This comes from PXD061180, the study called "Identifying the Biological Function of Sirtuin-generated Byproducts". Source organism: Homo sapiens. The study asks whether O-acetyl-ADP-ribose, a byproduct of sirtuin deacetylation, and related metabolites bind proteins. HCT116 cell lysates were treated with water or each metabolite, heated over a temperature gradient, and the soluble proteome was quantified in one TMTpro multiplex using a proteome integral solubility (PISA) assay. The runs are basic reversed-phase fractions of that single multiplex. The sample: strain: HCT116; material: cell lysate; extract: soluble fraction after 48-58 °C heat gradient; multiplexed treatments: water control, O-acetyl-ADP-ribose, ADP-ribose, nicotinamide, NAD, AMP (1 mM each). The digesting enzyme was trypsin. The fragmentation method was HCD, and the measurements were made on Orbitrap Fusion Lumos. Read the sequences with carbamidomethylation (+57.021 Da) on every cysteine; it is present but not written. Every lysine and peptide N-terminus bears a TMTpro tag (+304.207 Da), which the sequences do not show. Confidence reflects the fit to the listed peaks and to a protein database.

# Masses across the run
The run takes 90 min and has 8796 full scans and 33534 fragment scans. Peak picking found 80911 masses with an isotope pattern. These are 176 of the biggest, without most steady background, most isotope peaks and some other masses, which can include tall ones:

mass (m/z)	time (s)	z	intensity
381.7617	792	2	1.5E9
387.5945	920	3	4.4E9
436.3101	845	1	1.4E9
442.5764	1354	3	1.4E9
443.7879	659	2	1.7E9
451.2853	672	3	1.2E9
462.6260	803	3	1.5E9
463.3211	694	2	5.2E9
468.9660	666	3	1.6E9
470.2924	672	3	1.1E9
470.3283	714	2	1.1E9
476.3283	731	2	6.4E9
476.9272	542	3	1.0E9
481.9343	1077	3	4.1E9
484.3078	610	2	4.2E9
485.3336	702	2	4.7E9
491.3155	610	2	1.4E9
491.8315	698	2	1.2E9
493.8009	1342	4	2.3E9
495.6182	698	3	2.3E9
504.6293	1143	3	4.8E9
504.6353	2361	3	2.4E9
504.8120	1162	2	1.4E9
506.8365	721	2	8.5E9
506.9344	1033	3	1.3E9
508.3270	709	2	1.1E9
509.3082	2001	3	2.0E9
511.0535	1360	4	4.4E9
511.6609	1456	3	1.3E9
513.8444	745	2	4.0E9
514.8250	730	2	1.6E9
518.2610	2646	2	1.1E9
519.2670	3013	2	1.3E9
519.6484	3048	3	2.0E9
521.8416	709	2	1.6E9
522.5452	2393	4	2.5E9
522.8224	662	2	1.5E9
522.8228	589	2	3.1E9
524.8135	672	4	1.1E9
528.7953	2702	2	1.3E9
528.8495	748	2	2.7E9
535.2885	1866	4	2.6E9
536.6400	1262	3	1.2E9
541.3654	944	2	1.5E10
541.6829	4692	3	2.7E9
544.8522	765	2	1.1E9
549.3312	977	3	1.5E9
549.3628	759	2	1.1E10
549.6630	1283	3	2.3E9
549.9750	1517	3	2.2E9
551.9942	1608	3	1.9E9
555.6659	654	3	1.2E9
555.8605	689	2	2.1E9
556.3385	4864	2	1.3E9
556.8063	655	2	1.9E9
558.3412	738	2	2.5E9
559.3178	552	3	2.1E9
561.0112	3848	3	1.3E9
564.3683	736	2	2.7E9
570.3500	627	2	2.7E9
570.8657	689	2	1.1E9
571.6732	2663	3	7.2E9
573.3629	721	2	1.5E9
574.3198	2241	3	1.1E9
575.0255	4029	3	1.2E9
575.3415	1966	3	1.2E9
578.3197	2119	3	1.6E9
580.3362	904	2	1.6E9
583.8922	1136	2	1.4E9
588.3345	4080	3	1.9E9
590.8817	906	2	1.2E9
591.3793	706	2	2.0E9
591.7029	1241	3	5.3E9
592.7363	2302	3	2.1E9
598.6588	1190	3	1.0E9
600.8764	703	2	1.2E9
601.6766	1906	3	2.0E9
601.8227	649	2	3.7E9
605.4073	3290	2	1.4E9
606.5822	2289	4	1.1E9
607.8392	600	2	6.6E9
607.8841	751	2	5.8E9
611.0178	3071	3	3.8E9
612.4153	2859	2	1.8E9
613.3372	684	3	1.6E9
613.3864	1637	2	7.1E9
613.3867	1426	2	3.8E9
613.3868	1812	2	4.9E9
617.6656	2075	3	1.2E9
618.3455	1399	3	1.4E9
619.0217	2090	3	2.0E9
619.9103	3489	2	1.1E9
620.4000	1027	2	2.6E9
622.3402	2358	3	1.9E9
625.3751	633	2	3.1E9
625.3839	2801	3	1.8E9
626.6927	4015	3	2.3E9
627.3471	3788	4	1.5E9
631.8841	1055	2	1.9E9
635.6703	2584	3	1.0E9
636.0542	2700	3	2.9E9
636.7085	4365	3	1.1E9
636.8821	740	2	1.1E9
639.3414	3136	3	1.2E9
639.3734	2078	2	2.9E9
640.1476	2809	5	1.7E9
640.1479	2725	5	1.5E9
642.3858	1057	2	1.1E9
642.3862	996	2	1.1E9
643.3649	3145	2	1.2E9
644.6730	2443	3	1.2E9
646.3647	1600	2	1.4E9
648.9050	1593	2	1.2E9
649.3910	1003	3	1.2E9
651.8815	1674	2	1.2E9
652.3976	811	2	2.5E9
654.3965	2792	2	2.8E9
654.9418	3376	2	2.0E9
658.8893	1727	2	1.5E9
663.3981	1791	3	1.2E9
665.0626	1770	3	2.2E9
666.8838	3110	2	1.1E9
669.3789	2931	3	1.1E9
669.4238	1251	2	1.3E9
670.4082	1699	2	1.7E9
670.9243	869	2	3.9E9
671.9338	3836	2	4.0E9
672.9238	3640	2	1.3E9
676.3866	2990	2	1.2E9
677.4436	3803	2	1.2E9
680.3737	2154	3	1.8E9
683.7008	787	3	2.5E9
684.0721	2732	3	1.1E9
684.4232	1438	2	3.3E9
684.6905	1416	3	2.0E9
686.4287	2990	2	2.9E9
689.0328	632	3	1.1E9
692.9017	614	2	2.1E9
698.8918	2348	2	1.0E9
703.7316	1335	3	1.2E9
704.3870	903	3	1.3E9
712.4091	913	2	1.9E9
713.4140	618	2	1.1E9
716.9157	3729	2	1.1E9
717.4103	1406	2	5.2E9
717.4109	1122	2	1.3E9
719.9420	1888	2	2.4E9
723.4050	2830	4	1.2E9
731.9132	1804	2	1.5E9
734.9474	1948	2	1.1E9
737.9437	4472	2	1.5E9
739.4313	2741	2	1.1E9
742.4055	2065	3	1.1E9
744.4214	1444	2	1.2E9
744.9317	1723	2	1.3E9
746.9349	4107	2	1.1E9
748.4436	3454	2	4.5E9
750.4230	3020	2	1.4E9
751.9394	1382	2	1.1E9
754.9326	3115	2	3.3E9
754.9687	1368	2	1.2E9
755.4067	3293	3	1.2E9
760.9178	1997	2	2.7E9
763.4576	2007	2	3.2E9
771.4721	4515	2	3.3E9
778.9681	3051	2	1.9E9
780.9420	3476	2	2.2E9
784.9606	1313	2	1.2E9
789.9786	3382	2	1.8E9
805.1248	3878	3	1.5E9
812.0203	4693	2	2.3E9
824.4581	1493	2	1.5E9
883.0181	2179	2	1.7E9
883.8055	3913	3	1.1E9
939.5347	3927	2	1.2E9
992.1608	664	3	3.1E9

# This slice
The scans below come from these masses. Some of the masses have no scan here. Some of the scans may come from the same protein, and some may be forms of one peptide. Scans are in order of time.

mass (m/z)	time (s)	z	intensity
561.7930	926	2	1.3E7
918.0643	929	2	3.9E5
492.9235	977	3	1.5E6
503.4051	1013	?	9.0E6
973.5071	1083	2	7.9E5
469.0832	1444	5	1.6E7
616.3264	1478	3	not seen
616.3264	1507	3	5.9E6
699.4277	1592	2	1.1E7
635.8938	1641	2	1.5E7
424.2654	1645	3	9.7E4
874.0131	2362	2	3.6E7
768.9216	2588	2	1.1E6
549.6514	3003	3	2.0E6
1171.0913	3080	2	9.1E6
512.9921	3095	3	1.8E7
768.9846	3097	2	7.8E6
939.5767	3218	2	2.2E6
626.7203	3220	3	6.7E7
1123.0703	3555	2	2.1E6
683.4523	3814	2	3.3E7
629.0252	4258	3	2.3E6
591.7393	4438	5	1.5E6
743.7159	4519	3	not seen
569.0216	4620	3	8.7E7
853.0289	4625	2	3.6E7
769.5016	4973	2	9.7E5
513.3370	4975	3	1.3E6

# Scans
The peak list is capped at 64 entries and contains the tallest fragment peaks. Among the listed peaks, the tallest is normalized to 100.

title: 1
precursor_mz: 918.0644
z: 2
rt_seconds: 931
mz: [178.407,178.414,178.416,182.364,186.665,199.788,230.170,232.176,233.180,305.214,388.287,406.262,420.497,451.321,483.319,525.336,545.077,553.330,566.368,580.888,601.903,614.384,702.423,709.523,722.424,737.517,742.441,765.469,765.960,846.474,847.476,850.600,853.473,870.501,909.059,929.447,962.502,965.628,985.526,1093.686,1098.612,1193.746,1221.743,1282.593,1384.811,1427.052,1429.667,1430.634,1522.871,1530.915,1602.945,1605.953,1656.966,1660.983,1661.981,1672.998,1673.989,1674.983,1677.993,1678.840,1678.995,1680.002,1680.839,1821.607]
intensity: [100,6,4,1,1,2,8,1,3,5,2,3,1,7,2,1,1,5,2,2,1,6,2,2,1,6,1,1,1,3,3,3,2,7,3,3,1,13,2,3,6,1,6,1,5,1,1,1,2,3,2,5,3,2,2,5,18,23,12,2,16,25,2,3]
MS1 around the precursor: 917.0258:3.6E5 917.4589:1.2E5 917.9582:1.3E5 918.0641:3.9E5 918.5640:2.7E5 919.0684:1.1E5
Ranked matches:
1. KLDQQYK (99%)
From: Sin3 histone deacetylase corepressor complex component SDS3 (SUDS3, Q9H7L9)
Identified fragments: y1 +K at 451.321, y2 +Y at 614.384, y3 +Q at 742.441, y4 +Q at 870.501, y5 +D at 985.526, y6 +L at 1098.612, b1 +K at 737.517, b2 +L at 850.600, b3 +D at 965.628, b4 +Q at 1093.686, b5 +Q at 1221.743, b6 +Y at 1384.811, y4-NH3 at 853.473, a1 at 709.523, a5 at 1193.746, precursor-H2O^2 at 909.059, whole tag at 305.214

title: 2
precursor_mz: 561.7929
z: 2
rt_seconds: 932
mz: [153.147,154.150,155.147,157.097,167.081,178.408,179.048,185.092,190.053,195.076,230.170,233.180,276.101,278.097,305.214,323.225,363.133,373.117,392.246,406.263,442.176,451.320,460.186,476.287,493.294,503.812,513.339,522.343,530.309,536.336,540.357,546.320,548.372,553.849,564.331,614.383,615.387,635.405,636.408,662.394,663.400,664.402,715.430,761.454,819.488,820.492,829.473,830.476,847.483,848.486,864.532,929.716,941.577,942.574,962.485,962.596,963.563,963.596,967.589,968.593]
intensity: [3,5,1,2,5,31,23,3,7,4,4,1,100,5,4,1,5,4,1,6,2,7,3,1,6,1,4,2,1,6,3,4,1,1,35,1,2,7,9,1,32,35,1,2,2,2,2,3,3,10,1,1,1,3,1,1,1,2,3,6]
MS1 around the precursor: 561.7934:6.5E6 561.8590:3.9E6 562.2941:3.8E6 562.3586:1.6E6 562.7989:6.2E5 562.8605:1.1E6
Ranked matches:
1. TSAVPSPC (99%)
From: Very long-chain specific acyl-CoA dehydrogenase, mitochondrial (ACADVL, P49748)
Identified fragments: y1 +C at 179.048, y2 +P at 276.101, y3 +S at 363.133, y4 +P at 460.186, b1 +T at 406.263, b2 +S at 493.294, b3 +A at 564.331, b4 +V at 663.400, b6 +PS at 847.483, y4-H2O at 442.176, b3-H2O at 546.320, b6-H2O at 829.473, a3 at 536.336, a4 at 635.405, a6 at 819.488, internal PS-CO at 157.097, internal PS-H2O at 167.081, internal PS at 185.092, whole tag at 305.214

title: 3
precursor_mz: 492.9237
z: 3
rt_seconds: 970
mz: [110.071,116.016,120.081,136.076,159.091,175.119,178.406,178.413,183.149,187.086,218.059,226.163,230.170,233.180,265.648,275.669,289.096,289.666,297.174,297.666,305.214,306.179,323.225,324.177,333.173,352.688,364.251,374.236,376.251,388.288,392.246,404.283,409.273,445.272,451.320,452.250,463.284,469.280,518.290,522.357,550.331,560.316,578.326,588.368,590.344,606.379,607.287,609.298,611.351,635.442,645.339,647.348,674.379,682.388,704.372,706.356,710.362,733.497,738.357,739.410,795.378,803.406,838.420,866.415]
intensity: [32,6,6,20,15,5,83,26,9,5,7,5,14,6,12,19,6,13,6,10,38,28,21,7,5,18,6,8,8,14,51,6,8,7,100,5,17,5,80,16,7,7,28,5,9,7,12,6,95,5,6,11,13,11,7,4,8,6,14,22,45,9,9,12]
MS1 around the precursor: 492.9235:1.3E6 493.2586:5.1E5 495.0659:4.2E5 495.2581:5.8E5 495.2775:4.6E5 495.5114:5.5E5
Ranked matches:
1. SWCGACK (99%)
From: Thioredoxin domain-containing protein 12 (TXNDC12, O95881)
Identified fragments: y1 +K at 451.320, y1^2 at 226.163, y2 +C at 611.351, y2^2 at 306.179, y3 +A at 682.388, y4 +G at 739.410, b1 +S at 392.246, b2 +W at 578.326, b3 +C at 738.357, b4 +G at 795.378, b5 +A at 866.415, y2-NH3^2 at 297.666, b2-H2O at 560.316, a1 at 364.251, a2 at 550.331, a3 at 710.362, a5 at 838.420, internal CG at 218.059, internal CGA at 289.096, imm W at 159.091, whole tag at 305.214

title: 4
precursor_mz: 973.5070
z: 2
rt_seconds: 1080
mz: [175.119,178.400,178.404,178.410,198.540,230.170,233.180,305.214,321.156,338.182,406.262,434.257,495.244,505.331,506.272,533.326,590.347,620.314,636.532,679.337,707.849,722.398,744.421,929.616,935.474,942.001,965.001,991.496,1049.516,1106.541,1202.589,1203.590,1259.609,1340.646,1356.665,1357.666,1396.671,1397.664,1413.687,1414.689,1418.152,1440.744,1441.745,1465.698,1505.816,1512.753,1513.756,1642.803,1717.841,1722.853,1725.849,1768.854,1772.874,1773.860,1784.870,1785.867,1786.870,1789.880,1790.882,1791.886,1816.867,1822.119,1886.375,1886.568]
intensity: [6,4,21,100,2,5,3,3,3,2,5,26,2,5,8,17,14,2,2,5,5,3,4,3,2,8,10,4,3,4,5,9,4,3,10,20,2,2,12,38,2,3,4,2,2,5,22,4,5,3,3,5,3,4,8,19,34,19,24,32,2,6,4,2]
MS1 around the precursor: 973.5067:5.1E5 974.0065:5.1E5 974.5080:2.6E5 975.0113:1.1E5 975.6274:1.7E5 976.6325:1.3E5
Ranked matches:
1. EVGPGPGGGGSGINPAYR (99%)
From: Tumor necrosis factor receptor superfamily member 19L (RELT, Q969Z4)
Identified fragments: y1 +R at 175.119, y2 +Y at 338.182, y4 +PA at 506.272, y5 +N at 620.314, y10 at 991.496, y13 +PGG at 1202.589, y14 +G at 1259.609, y15 +P at 1356.665, y16 +G at 1413.687, y17 +V at 1512.753, b1 +E at 434.257, b2 +V at 533.326, b3 +G at 590.347, b5 +PG at 744.421, b14 at 1440.744, y2-NH3 at 321.156, y16-NH3 at 1396.671, a1 at 406.262, a2 at 505.331, precursor-NH3^2 at 965.001, whole tag at 305.214, y16-NH3+i at 1397.664, b14+i at 1441.745

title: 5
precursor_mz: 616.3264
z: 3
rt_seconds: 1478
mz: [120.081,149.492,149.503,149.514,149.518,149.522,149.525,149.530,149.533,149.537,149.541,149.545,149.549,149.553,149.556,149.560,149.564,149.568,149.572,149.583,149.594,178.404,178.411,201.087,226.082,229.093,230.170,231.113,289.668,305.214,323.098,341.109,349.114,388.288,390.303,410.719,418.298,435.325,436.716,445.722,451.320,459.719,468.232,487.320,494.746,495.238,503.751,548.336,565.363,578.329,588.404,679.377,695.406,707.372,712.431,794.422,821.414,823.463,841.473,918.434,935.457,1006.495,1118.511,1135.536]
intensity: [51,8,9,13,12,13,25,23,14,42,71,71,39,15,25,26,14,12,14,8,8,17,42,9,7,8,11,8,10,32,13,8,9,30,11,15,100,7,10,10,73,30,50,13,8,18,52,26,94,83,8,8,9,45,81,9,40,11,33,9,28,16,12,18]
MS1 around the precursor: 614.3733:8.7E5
Ranked matches:
1. LCENNAEFNK (99%)
From: Protein YAE1 homolog (YAE1, Q9NRH1)
Identified fragments: y1 +K at 451.320, y2 +N at 565.363, y3 +F at 712.431, y4 +E at 841.473, b1 +L at 418.298, b2 +C at 578.329, b3 +E at 707.372, b4 +N at 821.414, b5 +N at 935.457, b6 +A at 1006.495, b7 +E at 1135.536, y2-NH3 at 548.336, y3-NH3 at 695.406, y4-H2O at 823.463, b5-NH3 at 918.434, b7-NH3 at 1118.511, a1 at 390.303, a3 at 679.377, internal AE at 201.087, internal NN at 229.093, imm F at 120.081, whole tag at 305.214

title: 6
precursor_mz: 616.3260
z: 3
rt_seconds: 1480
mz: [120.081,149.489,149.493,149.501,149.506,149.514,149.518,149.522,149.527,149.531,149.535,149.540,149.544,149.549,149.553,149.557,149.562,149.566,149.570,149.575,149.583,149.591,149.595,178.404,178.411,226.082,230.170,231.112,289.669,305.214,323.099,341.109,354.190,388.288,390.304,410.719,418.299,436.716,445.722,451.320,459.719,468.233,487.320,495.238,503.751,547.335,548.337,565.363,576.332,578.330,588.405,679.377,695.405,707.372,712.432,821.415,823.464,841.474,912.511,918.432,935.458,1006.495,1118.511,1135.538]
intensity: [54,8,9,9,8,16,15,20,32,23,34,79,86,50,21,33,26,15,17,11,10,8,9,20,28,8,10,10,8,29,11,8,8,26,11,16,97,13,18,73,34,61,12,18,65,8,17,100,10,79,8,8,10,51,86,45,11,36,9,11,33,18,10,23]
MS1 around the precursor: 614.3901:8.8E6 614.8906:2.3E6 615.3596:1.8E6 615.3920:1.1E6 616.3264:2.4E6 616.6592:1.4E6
The same precursor as scan 5 and at about the same time. Shared peaks include scan 5's b4, b5, b6, b7, y1, y2, y3 and y4.
Ranked matches:
1. LCENNAEFNK (99%)
From: Protein YAE1 homolog (YAE1, Q9NRH1)
Identified fragments: y1 +K at 451.320, y2 +N at 565.363, y3 +F at 712.432, y4 +E at 841.474, y5 +A at 912.511, b1 +L at 418.299, b2 +C at 578.330, b3 +E at 707.372, b4 +N at 821.415, b5 +N at 935.458, b6 +A at 1006.495, b7 +E at 1135.538, y2-NH3 at 548.337, y3-NH3 at 695.405, y4-H2O at 823.464, b5-NH3 at 918.432, b7-NH3 at 1118.511, a1 at 390.304, a3 at 679.377, imm F at 120.081, whole tag at 305.214

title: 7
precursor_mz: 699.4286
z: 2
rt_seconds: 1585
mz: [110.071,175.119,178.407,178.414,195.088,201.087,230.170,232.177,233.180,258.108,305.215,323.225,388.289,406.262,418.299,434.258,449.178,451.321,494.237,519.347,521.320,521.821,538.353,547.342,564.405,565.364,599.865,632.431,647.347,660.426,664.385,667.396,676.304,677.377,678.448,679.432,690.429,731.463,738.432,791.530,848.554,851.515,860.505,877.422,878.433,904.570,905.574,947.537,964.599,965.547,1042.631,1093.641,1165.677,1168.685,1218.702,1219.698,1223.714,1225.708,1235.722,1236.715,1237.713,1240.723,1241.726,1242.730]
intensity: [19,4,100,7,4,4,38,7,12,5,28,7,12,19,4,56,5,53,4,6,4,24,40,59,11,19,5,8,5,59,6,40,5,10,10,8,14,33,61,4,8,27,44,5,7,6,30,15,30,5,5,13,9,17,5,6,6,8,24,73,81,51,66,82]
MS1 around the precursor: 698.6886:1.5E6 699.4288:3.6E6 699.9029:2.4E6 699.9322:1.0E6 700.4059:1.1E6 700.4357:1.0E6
Ranked matches:
1. ELIAESK (99%)
From: G-patch domain and KOW motifs-containing protein (GPKOW, Q92917)
Identified fragments: y1 +K at 451.321, y2 +S at 538.353, y3 +E at 667.396, y4 +A at 738.432, y5 +I at 851.515, y6 +L at 964.599, b1 +E at 434.258, b2 +L at 547.342, b3 +I at 660.426, b4 +A at 731.463, b5 +E at 860.505, b6 +S at 947.537, a1 at 406.262, a2 at 519.347, a3 at 632.431, precursor-H2O^2 at 690.429, whole tag at 305.215

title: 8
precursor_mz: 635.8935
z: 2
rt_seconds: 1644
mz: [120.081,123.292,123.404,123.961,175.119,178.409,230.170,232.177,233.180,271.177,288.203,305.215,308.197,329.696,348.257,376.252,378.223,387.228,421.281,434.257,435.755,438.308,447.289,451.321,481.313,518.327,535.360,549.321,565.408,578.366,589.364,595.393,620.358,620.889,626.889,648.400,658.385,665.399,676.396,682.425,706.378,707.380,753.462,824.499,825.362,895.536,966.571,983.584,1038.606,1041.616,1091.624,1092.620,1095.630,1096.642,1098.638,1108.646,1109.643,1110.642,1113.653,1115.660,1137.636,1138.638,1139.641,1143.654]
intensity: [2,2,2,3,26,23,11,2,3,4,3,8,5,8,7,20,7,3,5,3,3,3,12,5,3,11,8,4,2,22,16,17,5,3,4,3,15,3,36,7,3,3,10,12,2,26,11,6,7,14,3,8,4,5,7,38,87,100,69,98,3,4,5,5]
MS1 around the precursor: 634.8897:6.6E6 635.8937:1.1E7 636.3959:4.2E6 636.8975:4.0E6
Ranked matches:
1. AAAASPPLLR (99%)
From: Synaptic vesicle membrane protein VAT-1 homolog (VAT1, Q99536)
Identified fragments: y1 +R at 175.119, y2 +L at 288.203, y5 +PPL at 595.393, y6 +S at 682.425, y7 +A at 753.462, y8 +A at 824.499, y9 +A at 895.536, b1 +A at 376.252, b2 +A at 447.289, b3 +A at 518.327, b4 +A at 589.364, b5 +S at 676.396, b8 +PPL at 983.584, y2-NH3 at 271.177, y4-NH3 at 481.313, y5-NH3 at 578.366, y6-NH3 at 665.399, b5-H2O at 658.385, a1 at 348.257, a5 at 648.400, precursor-H2O^2 at 626.889, internal PPL at 308.197, internal PPLL at 421.281, whole tag at 305.215

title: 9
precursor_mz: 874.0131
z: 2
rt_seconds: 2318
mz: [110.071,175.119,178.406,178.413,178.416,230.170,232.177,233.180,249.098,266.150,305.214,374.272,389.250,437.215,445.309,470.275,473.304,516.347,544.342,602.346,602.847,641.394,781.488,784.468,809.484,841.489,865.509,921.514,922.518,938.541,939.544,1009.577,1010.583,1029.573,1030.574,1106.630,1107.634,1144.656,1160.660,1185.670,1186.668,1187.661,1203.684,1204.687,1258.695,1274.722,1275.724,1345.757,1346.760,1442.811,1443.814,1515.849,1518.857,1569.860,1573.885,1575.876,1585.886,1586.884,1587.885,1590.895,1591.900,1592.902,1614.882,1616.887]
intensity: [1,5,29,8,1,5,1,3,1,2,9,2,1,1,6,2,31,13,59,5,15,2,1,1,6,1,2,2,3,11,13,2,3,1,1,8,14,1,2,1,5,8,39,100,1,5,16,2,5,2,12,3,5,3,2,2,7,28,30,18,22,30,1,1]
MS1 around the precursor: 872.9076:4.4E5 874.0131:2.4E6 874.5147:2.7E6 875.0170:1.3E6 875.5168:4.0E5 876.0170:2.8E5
Ranked matches:
1. PAAPPAPGPGQLTLR (99%)
From: Synaptic vesicle membrane protein VAT-1 homolog (VAT1, Q99536)
Identified fragments: y1 +R at 175.119, y3 +TL at 389.250, y7 at 784.468, y8 +G at 841.489, y9 +P at 938.541, y10 +A at 1009.577, y11 +P at 1106.630, y12 +P at 1203.684, y12^2 at 602.346, y13 +A at 1274.722, y14 +A at 1345.757, b2 +PA at 473.304, b3 +A at 544.342, b4 +P at 641.394, b6 +PA at 809.484, y9-NH3 at 921.514, y12-H2O at 1185.670, y12-NH3 at 1186.668, a1 at 374.272, a2 at 445.309, a3 at 516.347, a6 at 781.488, internal APP at 266.150, internal PGPGQ at 437.215, whole tag at 305.214, y9+i at 939.544

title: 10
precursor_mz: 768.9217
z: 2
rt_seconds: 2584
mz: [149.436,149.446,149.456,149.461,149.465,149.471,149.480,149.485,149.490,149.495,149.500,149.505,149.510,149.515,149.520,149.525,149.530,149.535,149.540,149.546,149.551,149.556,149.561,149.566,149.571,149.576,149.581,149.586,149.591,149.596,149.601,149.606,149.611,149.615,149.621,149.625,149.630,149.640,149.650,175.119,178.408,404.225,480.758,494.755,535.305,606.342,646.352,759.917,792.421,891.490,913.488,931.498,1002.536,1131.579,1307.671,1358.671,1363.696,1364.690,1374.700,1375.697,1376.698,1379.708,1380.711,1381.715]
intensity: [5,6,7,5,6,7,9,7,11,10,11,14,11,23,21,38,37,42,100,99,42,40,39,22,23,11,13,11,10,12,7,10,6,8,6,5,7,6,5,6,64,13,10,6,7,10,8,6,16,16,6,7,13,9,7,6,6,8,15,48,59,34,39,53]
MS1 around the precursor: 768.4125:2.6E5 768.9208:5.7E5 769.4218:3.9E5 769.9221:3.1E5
Ranked matches:
1. TEAWVLETAGR (90%)
From: Secernin-2 (SCRN2, Q96FV2)
Identified fragments: y1 +R at 175.119, y4 +TAG at 404.225, y6 +LE at 646.352, y8 +WV at 931.498, y9 +A at 1002.536, y10 +E at 1131.579, b2 +TE at 535.305, b3 +A at 606.342, b4 +W at 792.421, b5 +V at 891.490, y8-H2O at 913.488, precursor-H2O^2 at 759.917

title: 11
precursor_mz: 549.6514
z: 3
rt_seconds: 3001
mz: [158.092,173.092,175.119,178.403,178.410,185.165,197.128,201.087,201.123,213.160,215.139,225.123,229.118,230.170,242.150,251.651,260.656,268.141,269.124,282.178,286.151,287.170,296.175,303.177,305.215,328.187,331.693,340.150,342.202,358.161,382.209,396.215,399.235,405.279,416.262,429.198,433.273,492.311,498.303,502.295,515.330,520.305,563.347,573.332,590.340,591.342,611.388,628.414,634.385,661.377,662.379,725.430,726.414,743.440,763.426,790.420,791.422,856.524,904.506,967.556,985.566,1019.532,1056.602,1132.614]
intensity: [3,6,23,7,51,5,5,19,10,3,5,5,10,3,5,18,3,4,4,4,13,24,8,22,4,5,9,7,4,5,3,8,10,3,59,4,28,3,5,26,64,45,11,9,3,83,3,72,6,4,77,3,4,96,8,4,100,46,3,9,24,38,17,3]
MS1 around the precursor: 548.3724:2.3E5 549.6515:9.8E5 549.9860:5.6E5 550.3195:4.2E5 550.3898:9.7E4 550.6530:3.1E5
Ranked matches: unknown

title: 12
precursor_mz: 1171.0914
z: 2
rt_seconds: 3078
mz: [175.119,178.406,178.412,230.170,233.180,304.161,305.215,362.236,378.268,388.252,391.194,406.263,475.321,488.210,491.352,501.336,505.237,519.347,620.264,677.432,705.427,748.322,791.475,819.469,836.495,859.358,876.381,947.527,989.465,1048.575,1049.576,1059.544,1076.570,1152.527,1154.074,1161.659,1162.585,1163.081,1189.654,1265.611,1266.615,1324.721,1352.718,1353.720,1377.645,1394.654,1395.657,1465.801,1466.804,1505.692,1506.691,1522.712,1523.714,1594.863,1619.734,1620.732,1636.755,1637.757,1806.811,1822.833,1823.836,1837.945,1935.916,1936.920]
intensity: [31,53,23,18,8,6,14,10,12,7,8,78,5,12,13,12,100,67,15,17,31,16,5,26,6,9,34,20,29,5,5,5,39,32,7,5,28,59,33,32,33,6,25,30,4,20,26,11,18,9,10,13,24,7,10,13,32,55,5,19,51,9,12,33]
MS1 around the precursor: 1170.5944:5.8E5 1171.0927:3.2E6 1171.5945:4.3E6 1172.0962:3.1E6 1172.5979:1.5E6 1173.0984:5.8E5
Ranked matches:
1. TLWNQELYIQQDNSER (99%)
From: G-patch domain and KOW motifs-containing protein (GPKOW, Q92917)
Identified fragments: y1 +R at 175.119, y2 +E at 304.161, y3 +S at 391.194, y4 +N at 505.237, y5 +D at 620.264, y6 +Q at 748.322, y7 +Q at 876.381, y8 +I at 989.465, y9 +Y at 1152.527, y10 +L at 1265.611, y11 +E at 1394.654, y12 +Q at 1522.712, y13 +N at 1636.755, y14 +W at 1822.833, y15 +L at 1935.916, b1 +T at 406.263, b2 +L at 519.347, b3 +W at 705.427, b4 +N at 819.469, b5 +Q at 947.527, b6 +E at 1076.570, b7 +L at 1189.654, b8 +Y at 1352.718, b9 +I at 1465.801, y4-NH3 at 488.210, y7-NH3 at 859.358, y12-NH3 at 1505.692, y13-NH3 at 1619.734, b2-H2O at 501.336, b6-NH3 at 1059.544, a1 at 378.268, a2 at 491.352, a3 at 677.432, a4 at 791.475, a6 at 1048.575, a7 at 1161.659, a8 at 1324.721, precursor-NH3^2 at 1162.585, whole tag at 305.215, a6+i at 1049.576, precursor-NH3^2+i at 1163.081, y10+i at 1266.615, b8+i at 1353.720, y11+i at 1395.657, b9+i at 1466.804, y12-NH3+i at 1506.691, y13-NH3+i at 1620.732, y13+i at 1637.757

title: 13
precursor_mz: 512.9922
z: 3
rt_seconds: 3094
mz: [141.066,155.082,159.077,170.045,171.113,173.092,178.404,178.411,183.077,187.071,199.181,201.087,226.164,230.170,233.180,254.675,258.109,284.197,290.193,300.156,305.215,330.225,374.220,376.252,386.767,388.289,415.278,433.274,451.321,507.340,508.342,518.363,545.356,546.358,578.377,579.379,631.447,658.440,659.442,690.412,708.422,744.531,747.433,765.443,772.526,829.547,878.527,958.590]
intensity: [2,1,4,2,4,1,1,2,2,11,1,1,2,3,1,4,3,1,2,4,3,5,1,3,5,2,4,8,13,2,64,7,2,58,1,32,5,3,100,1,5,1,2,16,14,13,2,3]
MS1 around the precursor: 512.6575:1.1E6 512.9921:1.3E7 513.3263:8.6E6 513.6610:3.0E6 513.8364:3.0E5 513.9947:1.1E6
Ranked matches:
1. AGLLLGEAGK (99%)
From: Very long-chain specific acyl-CoA dehydrogenase, mitochondrial (ACADVL, P49748)
Identified fragments: y1 +K at 451.321, y1^2 at 226.164, y2 +G at 508.342, y2^2 at 254.675, y3 +A at 579.379, y3^2 at 290.193, y4 +E at 708.422, y5 +G at 765.443, y6 +L at 878.527, b1 +A at 376.252, b2 +G at 433.274, b3 +L at 546.358, b4 +L at 659.442, b5 +L at 772.526, b6 +G at 829.547, b7 +E at 958.590, y4-H2O at 690.412, y5-H2O at 747.433, y5-H2O^2 at 374.220, a3 at 518.363, a4 at 631.447, a5 at 744.531, internal GE-CO at 159.077, internal GL at 171.113, internal EA-CO at 173.092, internal EA-H2O at 183.077, internal GE at 187.071, internal EA at 201.087, internal GEA at 258.109, internal GLL at 284.197, internal LGE at 300.156, whole tag at 305.215

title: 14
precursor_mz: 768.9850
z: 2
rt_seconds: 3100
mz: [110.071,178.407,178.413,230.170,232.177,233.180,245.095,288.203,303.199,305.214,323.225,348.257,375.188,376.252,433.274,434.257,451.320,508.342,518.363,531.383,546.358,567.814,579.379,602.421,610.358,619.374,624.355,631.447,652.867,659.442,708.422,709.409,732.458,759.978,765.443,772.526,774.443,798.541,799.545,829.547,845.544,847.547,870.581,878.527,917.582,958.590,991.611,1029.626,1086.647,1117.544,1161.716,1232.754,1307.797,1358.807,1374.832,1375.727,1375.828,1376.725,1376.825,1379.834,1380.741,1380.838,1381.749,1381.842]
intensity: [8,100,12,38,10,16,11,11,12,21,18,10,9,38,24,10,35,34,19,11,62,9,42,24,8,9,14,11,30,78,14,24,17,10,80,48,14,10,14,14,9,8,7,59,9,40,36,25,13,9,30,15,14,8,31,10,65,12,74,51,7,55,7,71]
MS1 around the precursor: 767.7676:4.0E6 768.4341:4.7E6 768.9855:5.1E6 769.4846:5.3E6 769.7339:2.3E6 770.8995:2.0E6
The same neutral mass as scan 13, at another charge and at about the same time. Shared peaks include that scan's b6, b7, y1, y2, y3, y4, y5 and y6.
Ranked matches:
1. AGLLLGEAGK (99%)
From: Very long-chain specific acyl-CoA dehydrogenase, mitochondrial (ACADVL, P49748)
Identified fragments: y1 +K at 451.320, y2 +G at 508.342, y3 +A at 579.379, y4 +E at 708.422, y5 +G at 765.443, y6 +L at 878.527, y7 +L at 991.611, y9 +GL at 1161.716, b1 +A at 376.252, b2 +G at 433.274, b3 +L at 546.358, b4 +L at 659.442, b5 +L at 772.526, b6 +G at 829.547, b7 +E at 958.590, b8 +A at 1029.626, b9 +G at 1086.647, a1 at 348.257, a3 at 518.363, a4 at 631.447, precursor-H2O^2 at 759.978, whole tag at 305.214

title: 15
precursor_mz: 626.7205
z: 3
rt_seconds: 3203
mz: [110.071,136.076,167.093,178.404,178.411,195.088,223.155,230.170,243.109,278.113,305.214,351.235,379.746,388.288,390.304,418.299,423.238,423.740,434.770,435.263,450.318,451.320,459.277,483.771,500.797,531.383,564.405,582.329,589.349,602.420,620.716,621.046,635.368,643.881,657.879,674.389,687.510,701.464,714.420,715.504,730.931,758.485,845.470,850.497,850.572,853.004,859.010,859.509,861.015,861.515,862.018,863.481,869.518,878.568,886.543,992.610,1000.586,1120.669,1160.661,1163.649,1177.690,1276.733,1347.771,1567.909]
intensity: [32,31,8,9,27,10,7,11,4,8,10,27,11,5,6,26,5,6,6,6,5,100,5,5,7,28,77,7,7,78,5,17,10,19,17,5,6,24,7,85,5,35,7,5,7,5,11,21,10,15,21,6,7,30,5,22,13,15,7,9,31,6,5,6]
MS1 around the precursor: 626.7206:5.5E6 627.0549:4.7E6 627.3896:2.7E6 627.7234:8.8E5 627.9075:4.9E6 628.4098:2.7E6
Ranked matches:
1. LLALYNQGHIK (99%)
From: Synaptic vesicle membrane protein VAT-1 homolog (VAT1, Q99536)
Identified fragments: y1 +K at 451.320, y2 +I at 564.405, y3 +H at 701.464, y3^2 at 351.235, y4 +G at 758.485, y4^2 at 379.746, y5 +Q at 886.543, y6 +N at 1000.586, y6^2 at 500.797, y7 +Y at 1163.649, y7^2 at 582.329, y8 +L at 1276.733, y9 +A at 1347.771, y9^2 at 674.389, y10^2 +L at 730.931, b1 +L at 418.299, b2 +L at 531.383, b3 +A at 602.420, b4 +L at 715.504, b5 +Y at 878.568, b6 +N at 992.610, b7 +Q at 1120.669, b8 +G at 1177.690, b9^2 +H at 657.879, b10^2 +I at 714.420, y5-NH3 at 869.518, y5-NH3^2 at 435.263, b8-NH3 at 1160.661, a1 at 390.304, a4 at 687.510, a5 at 850.572, precursor-H2O^3 at 620.716, precursor-NH3^3 at 621.046, internal GH-CO at 167.093, internal GH at 195.088, internal NQ at 243.109, internal YN at 278.113, imm H at 110.071, imm Y at 136.076, whole tag at 305.214

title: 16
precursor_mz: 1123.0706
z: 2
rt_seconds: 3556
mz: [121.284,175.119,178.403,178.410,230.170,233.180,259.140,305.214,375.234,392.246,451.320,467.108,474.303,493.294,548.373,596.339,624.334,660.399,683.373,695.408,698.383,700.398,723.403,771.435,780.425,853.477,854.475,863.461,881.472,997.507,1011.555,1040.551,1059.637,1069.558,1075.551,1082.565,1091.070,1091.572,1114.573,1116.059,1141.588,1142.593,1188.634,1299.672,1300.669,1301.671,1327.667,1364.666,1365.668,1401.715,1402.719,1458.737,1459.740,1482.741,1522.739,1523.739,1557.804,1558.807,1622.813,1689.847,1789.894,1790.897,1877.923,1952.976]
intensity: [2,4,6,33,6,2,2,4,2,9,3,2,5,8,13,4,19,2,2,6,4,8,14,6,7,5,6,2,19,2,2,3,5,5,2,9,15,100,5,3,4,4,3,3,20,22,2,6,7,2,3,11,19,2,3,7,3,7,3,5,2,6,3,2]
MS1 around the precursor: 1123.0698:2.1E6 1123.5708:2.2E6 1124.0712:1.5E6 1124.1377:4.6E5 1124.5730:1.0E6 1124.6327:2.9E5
Ranked matches:
1. STMVGTPYWM[+15.9949]APEVVTR (99%)
From: Serine/threonine-protein kinase PAK 2 (PAK2, Q13177) (or a close relative)
Identified fragments: y1 +R at 175.119, y3 +VT at 375.234, y4 +V at 474.303, y6 +PE at 700.398, y7 +A at 771.435, y11 at 1364.666, y13 +GT at 1522.739, b1 +S at 392.246, b2 +T at 493.294, b3 +M at 624.334, b4 +V at 723.403, b5 +G at 780.425, b6 +T at 881.472, b8 +PY at 1141.588, b9 +W at 1327.667, y2-NH3 at 259.140, y6-NH3 at 683.373, y8-CH4SO at 854.475, y9-CH4SO at 1040.551, y11-CH4SO at 1300.669, y12-CH4SO at 1401.715, y13-CH4SO at 1458.737, y14-CH4SO at 1557.804, y16-CH4SO at 1789.894, b6-H2O at 863.461, a3 at 596.339, a4 at 695.408, a6 at 853.477, a9 at 1299.672, precursor-CH4SO^2 at 1091.070, whole tag at 305.214, b8+i at 1142.593, y11-CH4SO+i at 1301.671, y11+i at 1365.668, y12-CH4SO+i at 1402.719, y13-CH4SO+i at 1459.740

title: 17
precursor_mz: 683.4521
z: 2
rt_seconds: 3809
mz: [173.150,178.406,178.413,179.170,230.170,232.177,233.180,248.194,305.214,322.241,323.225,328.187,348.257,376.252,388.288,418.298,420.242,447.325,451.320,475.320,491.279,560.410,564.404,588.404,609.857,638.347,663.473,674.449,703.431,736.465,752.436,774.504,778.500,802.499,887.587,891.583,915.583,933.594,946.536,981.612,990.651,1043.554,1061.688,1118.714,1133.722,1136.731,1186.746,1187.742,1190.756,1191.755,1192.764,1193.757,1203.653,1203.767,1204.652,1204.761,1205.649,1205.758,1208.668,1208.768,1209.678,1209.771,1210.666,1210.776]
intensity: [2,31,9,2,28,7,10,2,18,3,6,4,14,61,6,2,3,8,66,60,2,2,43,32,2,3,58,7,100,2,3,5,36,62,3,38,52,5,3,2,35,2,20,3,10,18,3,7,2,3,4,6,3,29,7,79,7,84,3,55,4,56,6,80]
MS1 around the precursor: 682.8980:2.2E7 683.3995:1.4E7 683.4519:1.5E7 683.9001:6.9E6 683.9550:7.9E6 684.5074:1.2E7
Ranked matches:
1. AVLDVLK (99%)
From: Serine/threonine-protein kinase PAK 2 (PAK2, Q13177) (or a close relative)
Identified fragments: y1 +K at 451.320, y2 +L at 564.404, y3 +V at 663.473, y4 +D at 778.500, y5 +L at 891.583, y6 +V at 990.651, b1 +A at 376.252, b2 +V at 475.320, b3 +L at 588.404, b4 +D at 703.431, b5 +V at 802.499, b6 +L at 915.583, a1 at 348.257, a2 at 447.325, a3 at 560.410, a5 at 774.504, a6 at 887.587, precursor-H2O^2 at 674.449, internal VLD at 328.187, whole tag at 305.214

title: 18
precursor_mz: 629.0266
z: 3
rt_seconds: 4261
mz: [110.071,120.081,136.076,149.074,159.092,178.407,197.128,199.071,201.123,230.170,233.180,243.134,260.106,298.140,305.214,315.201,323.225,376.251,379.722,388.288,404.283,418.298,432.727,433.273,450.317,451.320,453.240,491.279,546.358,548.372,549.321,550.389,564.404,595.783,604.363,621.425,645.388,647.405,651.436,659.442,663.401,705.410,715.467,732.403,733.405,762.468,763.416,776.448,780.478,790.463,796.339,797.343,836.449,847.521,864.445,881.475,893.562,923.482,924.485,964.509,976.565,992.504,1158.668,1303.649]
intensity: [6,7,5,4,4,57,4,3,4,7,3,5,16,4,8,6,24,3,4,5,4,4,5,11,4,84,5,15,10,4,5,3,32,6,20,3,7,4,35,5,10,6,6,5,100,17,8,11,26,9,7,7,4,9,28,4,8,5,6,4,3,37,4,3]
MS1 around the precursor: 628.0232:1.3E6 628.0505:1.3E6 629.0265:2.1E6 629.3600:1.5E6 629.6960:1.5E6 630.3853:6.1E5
Ranked matches:
1. ADLEMQIESLK (99%)
From: Keratin, type I cytoskeletal 14 (KRT14, P02533) (or a close relative), a common contaminant
Identified fragments: y1 +K at 451.320, y2 +L at 564.404, y3 +S at 651.436, y4 +E at 780.478, y5 +I at 893.562, b1 +A at 376.251, b2 +D at 491.279, b3 +L at 604.363, b4 +E at 733.405, b5 +M at 864.445, b6 +Q at 992.504, y4-H2O at 762.468, b9-H2O at 1303.649, a4 at 705.410, a5 at 836.449, a6 at 964.509, internal SL at 201.123, internal LE at 243.134, internal MQ at 260.106, whole tag at 305.214

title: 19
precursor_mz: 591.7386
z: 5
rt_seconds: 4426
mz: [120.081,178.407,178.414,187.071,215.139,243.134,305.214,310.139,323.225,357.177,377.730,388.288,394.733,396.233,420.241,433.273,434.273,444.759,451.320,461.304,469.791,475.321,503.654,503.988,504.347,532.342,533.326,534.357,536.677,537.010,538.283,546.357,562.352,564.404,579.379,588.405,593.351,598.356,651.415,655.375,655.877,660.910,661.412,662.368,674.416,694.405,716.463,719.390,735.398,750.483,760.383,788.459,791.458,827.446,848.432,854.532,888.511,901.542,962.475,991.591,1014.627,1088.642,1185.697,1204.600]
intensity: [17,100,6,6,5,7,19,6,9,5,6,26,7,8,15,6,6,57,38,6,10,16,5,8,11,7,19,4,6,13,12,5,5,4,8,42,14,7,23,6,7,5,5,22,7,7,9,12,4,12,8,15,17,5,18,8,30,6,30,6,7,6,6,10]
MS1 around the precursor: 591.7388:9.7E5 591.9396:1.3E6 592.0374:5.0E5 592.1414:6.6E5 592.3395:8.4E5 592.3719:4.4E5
Ranked matches:
1. DLEGENIEIVFAKPPDQK (99%)
From: Heterogeneous nuclear ribonucleoprotein Q (SYNCRIP, O60506)
Identified fragments: y1 +K at 451.320, y2 +Q at 579.379, y3 +D at 694.405, y4 +P at 791.458, y4^2 at 396.233, y5 +P at 888.511, y5^2 at 444.759, y6^2 +K at 660.910, b1 +D at 420.241, b2 +L at 533.326, b3 +E at 662.368, b4 +G at 719.390, b5 +E at 848.432, b6 +N at 962.475, b8 +IE at 1204.600, y2-NH3 at 562.352, internal PPD at 310.139, internal ENI at 357.177, internal FAK at 651.415, internal VFAK at 750.483, imm F at 120.081, whole tag at 305.214, y6^2+i at 661.412

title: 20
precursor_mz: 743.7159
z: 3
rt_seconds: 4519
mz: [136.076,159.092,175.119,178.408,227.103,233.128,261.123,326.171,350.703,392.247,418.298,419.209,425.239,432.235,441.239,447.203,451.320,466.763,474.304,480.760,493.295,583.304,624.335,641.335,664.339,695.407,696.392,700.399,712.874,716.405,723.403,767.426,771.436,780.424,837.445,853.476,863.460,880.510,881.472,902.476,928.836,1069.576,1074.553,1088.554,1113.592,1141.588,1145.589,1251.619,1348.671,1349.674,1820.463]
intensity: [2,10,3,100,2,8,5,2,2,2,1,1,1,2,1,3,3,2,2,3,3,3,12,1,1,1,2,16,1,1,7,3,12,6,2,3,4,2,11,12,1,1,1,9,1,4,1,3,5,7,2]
Compared with scan 16, the neutral mass is about 16.00 Da lighter. Shared peaks include that scan's b4, b5, b6, b8, y1, y4, y6 and y7. Moved by the same mass: scan 16's y11 to 1348.671.
Ranked matches:
1. STMVGTPYWMAPEVVTR (99%)
From: Serine/threonine-protein kinase PAK 2 (PAK2, Q13177) (or a close relative)
Identified fragments: y1 +R at 175.119, y4 +VVT at 474.304, y6 +PE at 700.399, y6^2 at 350.703, y7 +A at 771.436, y8 +M at 902.476, y9 +W at 1088.554, y10 +Y at 1251.619, y11 +P at 1348.671, b1 +S at 392.247, b2 +T at 493.295, b3 +M at 624.335, b4 +V at 723.403, b5 +G at 780.424, b6 +T at 881.472, b8 +PY at 1141.588, b6-H2O at 863.460, a4 at 695.407, a6 at 853.476, a8 at 1113.592, internal PE at 227.103, internal PY-CO at 233.128, internal PY at 261.123, internal PEV at 326.171, internal PEVV at 425.239, internal PYW at 447.203, imm Y at 136.076, imm W at 159.092, y11+i at 1349.674

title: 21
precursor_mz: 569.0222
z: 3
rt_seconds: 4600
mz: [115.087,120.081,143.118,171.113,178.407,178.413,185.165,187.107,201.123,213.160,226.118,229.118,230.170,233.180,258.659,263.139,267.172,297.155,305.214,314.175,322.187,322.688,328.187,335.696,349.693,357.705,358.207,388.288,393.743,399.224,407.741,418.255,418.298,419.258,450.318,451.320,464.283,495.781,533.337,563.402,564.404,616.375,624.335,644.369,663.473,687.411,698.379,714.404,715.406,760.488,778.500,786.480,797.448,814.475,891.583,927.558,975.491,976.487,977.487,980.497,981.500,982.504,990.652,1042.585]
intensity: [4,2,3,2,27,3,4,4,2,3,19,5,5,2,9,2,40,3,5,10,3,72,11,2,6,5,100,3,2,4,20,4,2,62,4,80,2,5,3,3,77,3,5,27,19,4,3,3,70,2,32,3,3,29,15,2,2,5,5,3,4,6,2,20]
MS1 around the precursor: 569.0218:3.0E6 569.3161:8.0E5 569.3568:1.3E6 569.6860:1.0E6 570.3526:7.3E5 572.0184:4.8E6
Against scan 17, the neutral mass is about 339.16 Da heavier. Shared peaks include that scan's y1, y2, y3, y4, y5 and y6. Shifted by that mass: scan 17's b1 to 715.406 (b4 here), b2 to 814.475 (b5 here), b3 to 927.558 (b6 here), b4 to 1042.585 (b7 here).
Ranked matches:
1. NPQAVLDVLK (99%)
From: Serine/threonine-protein kinase PAK 2 (PAK2, Q13177) (or a close relative)
Identified fragments: y1 +K at 451.320, y2 +L at 564.404, y3 +V at 663.473, y4 +D at 778.500, y5 +L at 891.583, y6 +V at 990.652, b1 +N at 419.258, b3 +PQ at 644.369, b4 +A at 715.406, b5 +V at 814.475, b6 +L at 927.558, b7 +D at 1042.585, y4-H2O at 760.488, b4-NH3 at 698.379, b5-NH3 at 797.448, a3 at 616.375, a4 at 687.411, a5 at 786.480, internal AV-CO at 143.118, internal AV at 171.113, internal VL-CO at 185.165, internal LD-CO at 201.123, internal VL at 213.160, internal PQ at 226.118, internal LD at 229.118, internal PQA at 297.155, internal VLD at 328.187, internal AVLD at 399.224, internal PQAVLD at 624.335, whole tag at 305.214

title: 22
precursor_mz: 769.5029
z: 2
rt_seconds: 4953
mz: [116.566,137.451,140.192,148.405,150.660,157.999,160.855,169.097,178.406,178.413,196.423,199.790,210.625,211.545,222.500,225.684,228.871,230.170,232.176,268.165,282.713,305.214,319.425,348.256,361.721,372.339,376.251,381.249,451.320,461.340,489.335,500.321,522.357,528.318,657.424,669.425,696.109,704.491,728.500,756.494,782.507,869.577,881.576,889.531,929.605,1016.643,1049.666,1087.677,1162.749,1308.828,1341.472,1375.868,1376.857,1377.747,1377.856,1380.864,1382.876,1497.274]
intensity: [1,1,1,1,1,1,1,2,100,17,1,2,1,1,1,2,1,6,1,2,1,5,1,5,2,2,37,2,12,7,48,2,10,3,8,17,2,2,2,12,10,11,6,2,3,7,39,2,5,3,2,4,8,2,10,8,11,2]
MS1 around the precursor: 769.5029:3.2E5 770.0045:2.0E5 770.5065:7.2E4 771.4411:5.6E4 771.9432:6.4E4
Ranked matches:
1. AIPAVIFAK (99%)
From: Secernin-2 (SCRN2, Q96FV2)
Identified fragments: y1 +K at 451.320, y2 +A at 522.357, y3 +F at 669.425, y4 +I at 782.507, y5 +V at 881.576, y7 +PA at 1049.666, y8 +I at 1162.749, b1 +A at 376.251, b2 +I at 489.335, b4 +PA at 657.424, b5 +V at 756.494, b6 +I at 869.577, b7 +F at 1016.643, b8 +A at 1087.677, a1 at 348.256, a2 at 461.340, a5 at 728.500, internal PA at 169.097, internal PAV at 268.165, internal IPAV at 381.249, internal PAVIF at 528.318, whole tag at 305.214

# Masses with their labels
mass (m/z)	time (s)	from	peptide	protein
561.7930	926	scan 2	TSAVPSPC	ACADVL
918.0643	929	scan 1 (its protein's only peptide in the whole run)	KLDQQYK	SUDS3 (rests on one peptide)
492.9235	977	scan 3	SWCGACK	TXNDC12
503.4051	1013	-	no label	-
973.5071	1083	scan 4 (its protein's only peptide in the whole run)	EVGPGPGGGGSGINPAYR	RELT (rests on one peptide)
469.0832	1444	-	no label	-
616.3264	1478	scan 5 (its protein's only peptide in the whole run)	LCENNAEFNK	YAE1 (rests on one peptide)
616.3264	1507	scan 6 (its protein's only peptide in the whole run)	LCENNAEFNK	YAE1 (rests on one peptide)
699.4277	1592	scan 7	ELIAESK	GPKOW
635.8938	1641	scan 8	AAAASPPLLR	VAT1
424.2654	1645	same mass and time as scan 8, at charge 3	AAAASPPLLR	VAT1
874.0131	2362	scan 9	PAAPPAPGPGQLTLR	VAT1
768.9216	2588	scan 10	TEAWVLETAGR	SCRN2
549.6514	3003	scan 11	no label	-
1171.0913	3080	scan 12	TLWNQELYIQQDNSER	GPKOW
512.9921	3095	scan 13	AGLLLGEAGK	ACADVL
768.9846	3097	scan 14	AGLLLGEAGK	ACADVL
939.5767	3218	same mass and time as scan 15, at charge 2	LLALYNQGHIK	VAT1
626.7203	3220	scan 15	LLALYNQGHIK	VAT1
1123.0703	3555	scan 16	STMVGTPYWM[+15.9949]APEVVTR	PAK2 (or a close relative)
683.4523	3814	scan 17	AVLDVLK	PAK2 (or a close relative)
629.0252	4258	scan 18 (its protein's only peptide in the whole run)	ADLEMQIESLK	KRT14 (or a close relative), a contaminant (rests on one peptide)
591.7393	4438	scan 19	DLEGENIEIVFAKPPDQK	SYNCRIP
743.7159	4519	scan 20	STMVGTPYWMAPEVVTR	PAK2 (or a close relative)
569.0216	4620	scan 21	NPQAVLDVLK	PAK2 (or a close relative)
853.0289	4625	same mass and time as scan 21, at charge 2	NPQAVLDVLK	PAK2 (or a close relative)
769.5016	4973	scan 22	AIPAVIFAK	SCRN2
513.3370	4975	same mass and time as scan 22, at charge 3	AIPAVIFAK	SCRN2

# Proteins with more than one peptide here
- Scans 2, 13 and 14: 2 peptides of Very long-chain specific acyl-CoA dehydrogenase, mitochondrial (ACADVL, P49748). These scans cover residues 230-237 and 498-507 of its 655 residues.
- Scans 7 and 12: 2 peptides of G-patch domain and KOW motifs-containing protein (GPKOW, Q92917). These scans cover residues 107-113 and 316-331 of its 476 residues.
- Scans 8, 9 and 15: 3 peptides of Synaptic vesicle membrane protein VAT-1 homolog (VAT1, Q99536). These scans cover residues 40-49, 68-82 and 345-355 of its 393 residues.
- Scans 10 and 22: 2 peptides of Secernin-2 (SCRN2, Q96FV2). These scans cover residues 23-31 and 167-177 of its 425 residues.
- Scans 16, 17, 20 and 21: 3 peptides of Serine/threonine-protein kinase PAK 2 (PAK2, Q13177). These scans cover residues 119-128 and 401-417 of its 524 residues. Each could also come from a close relative.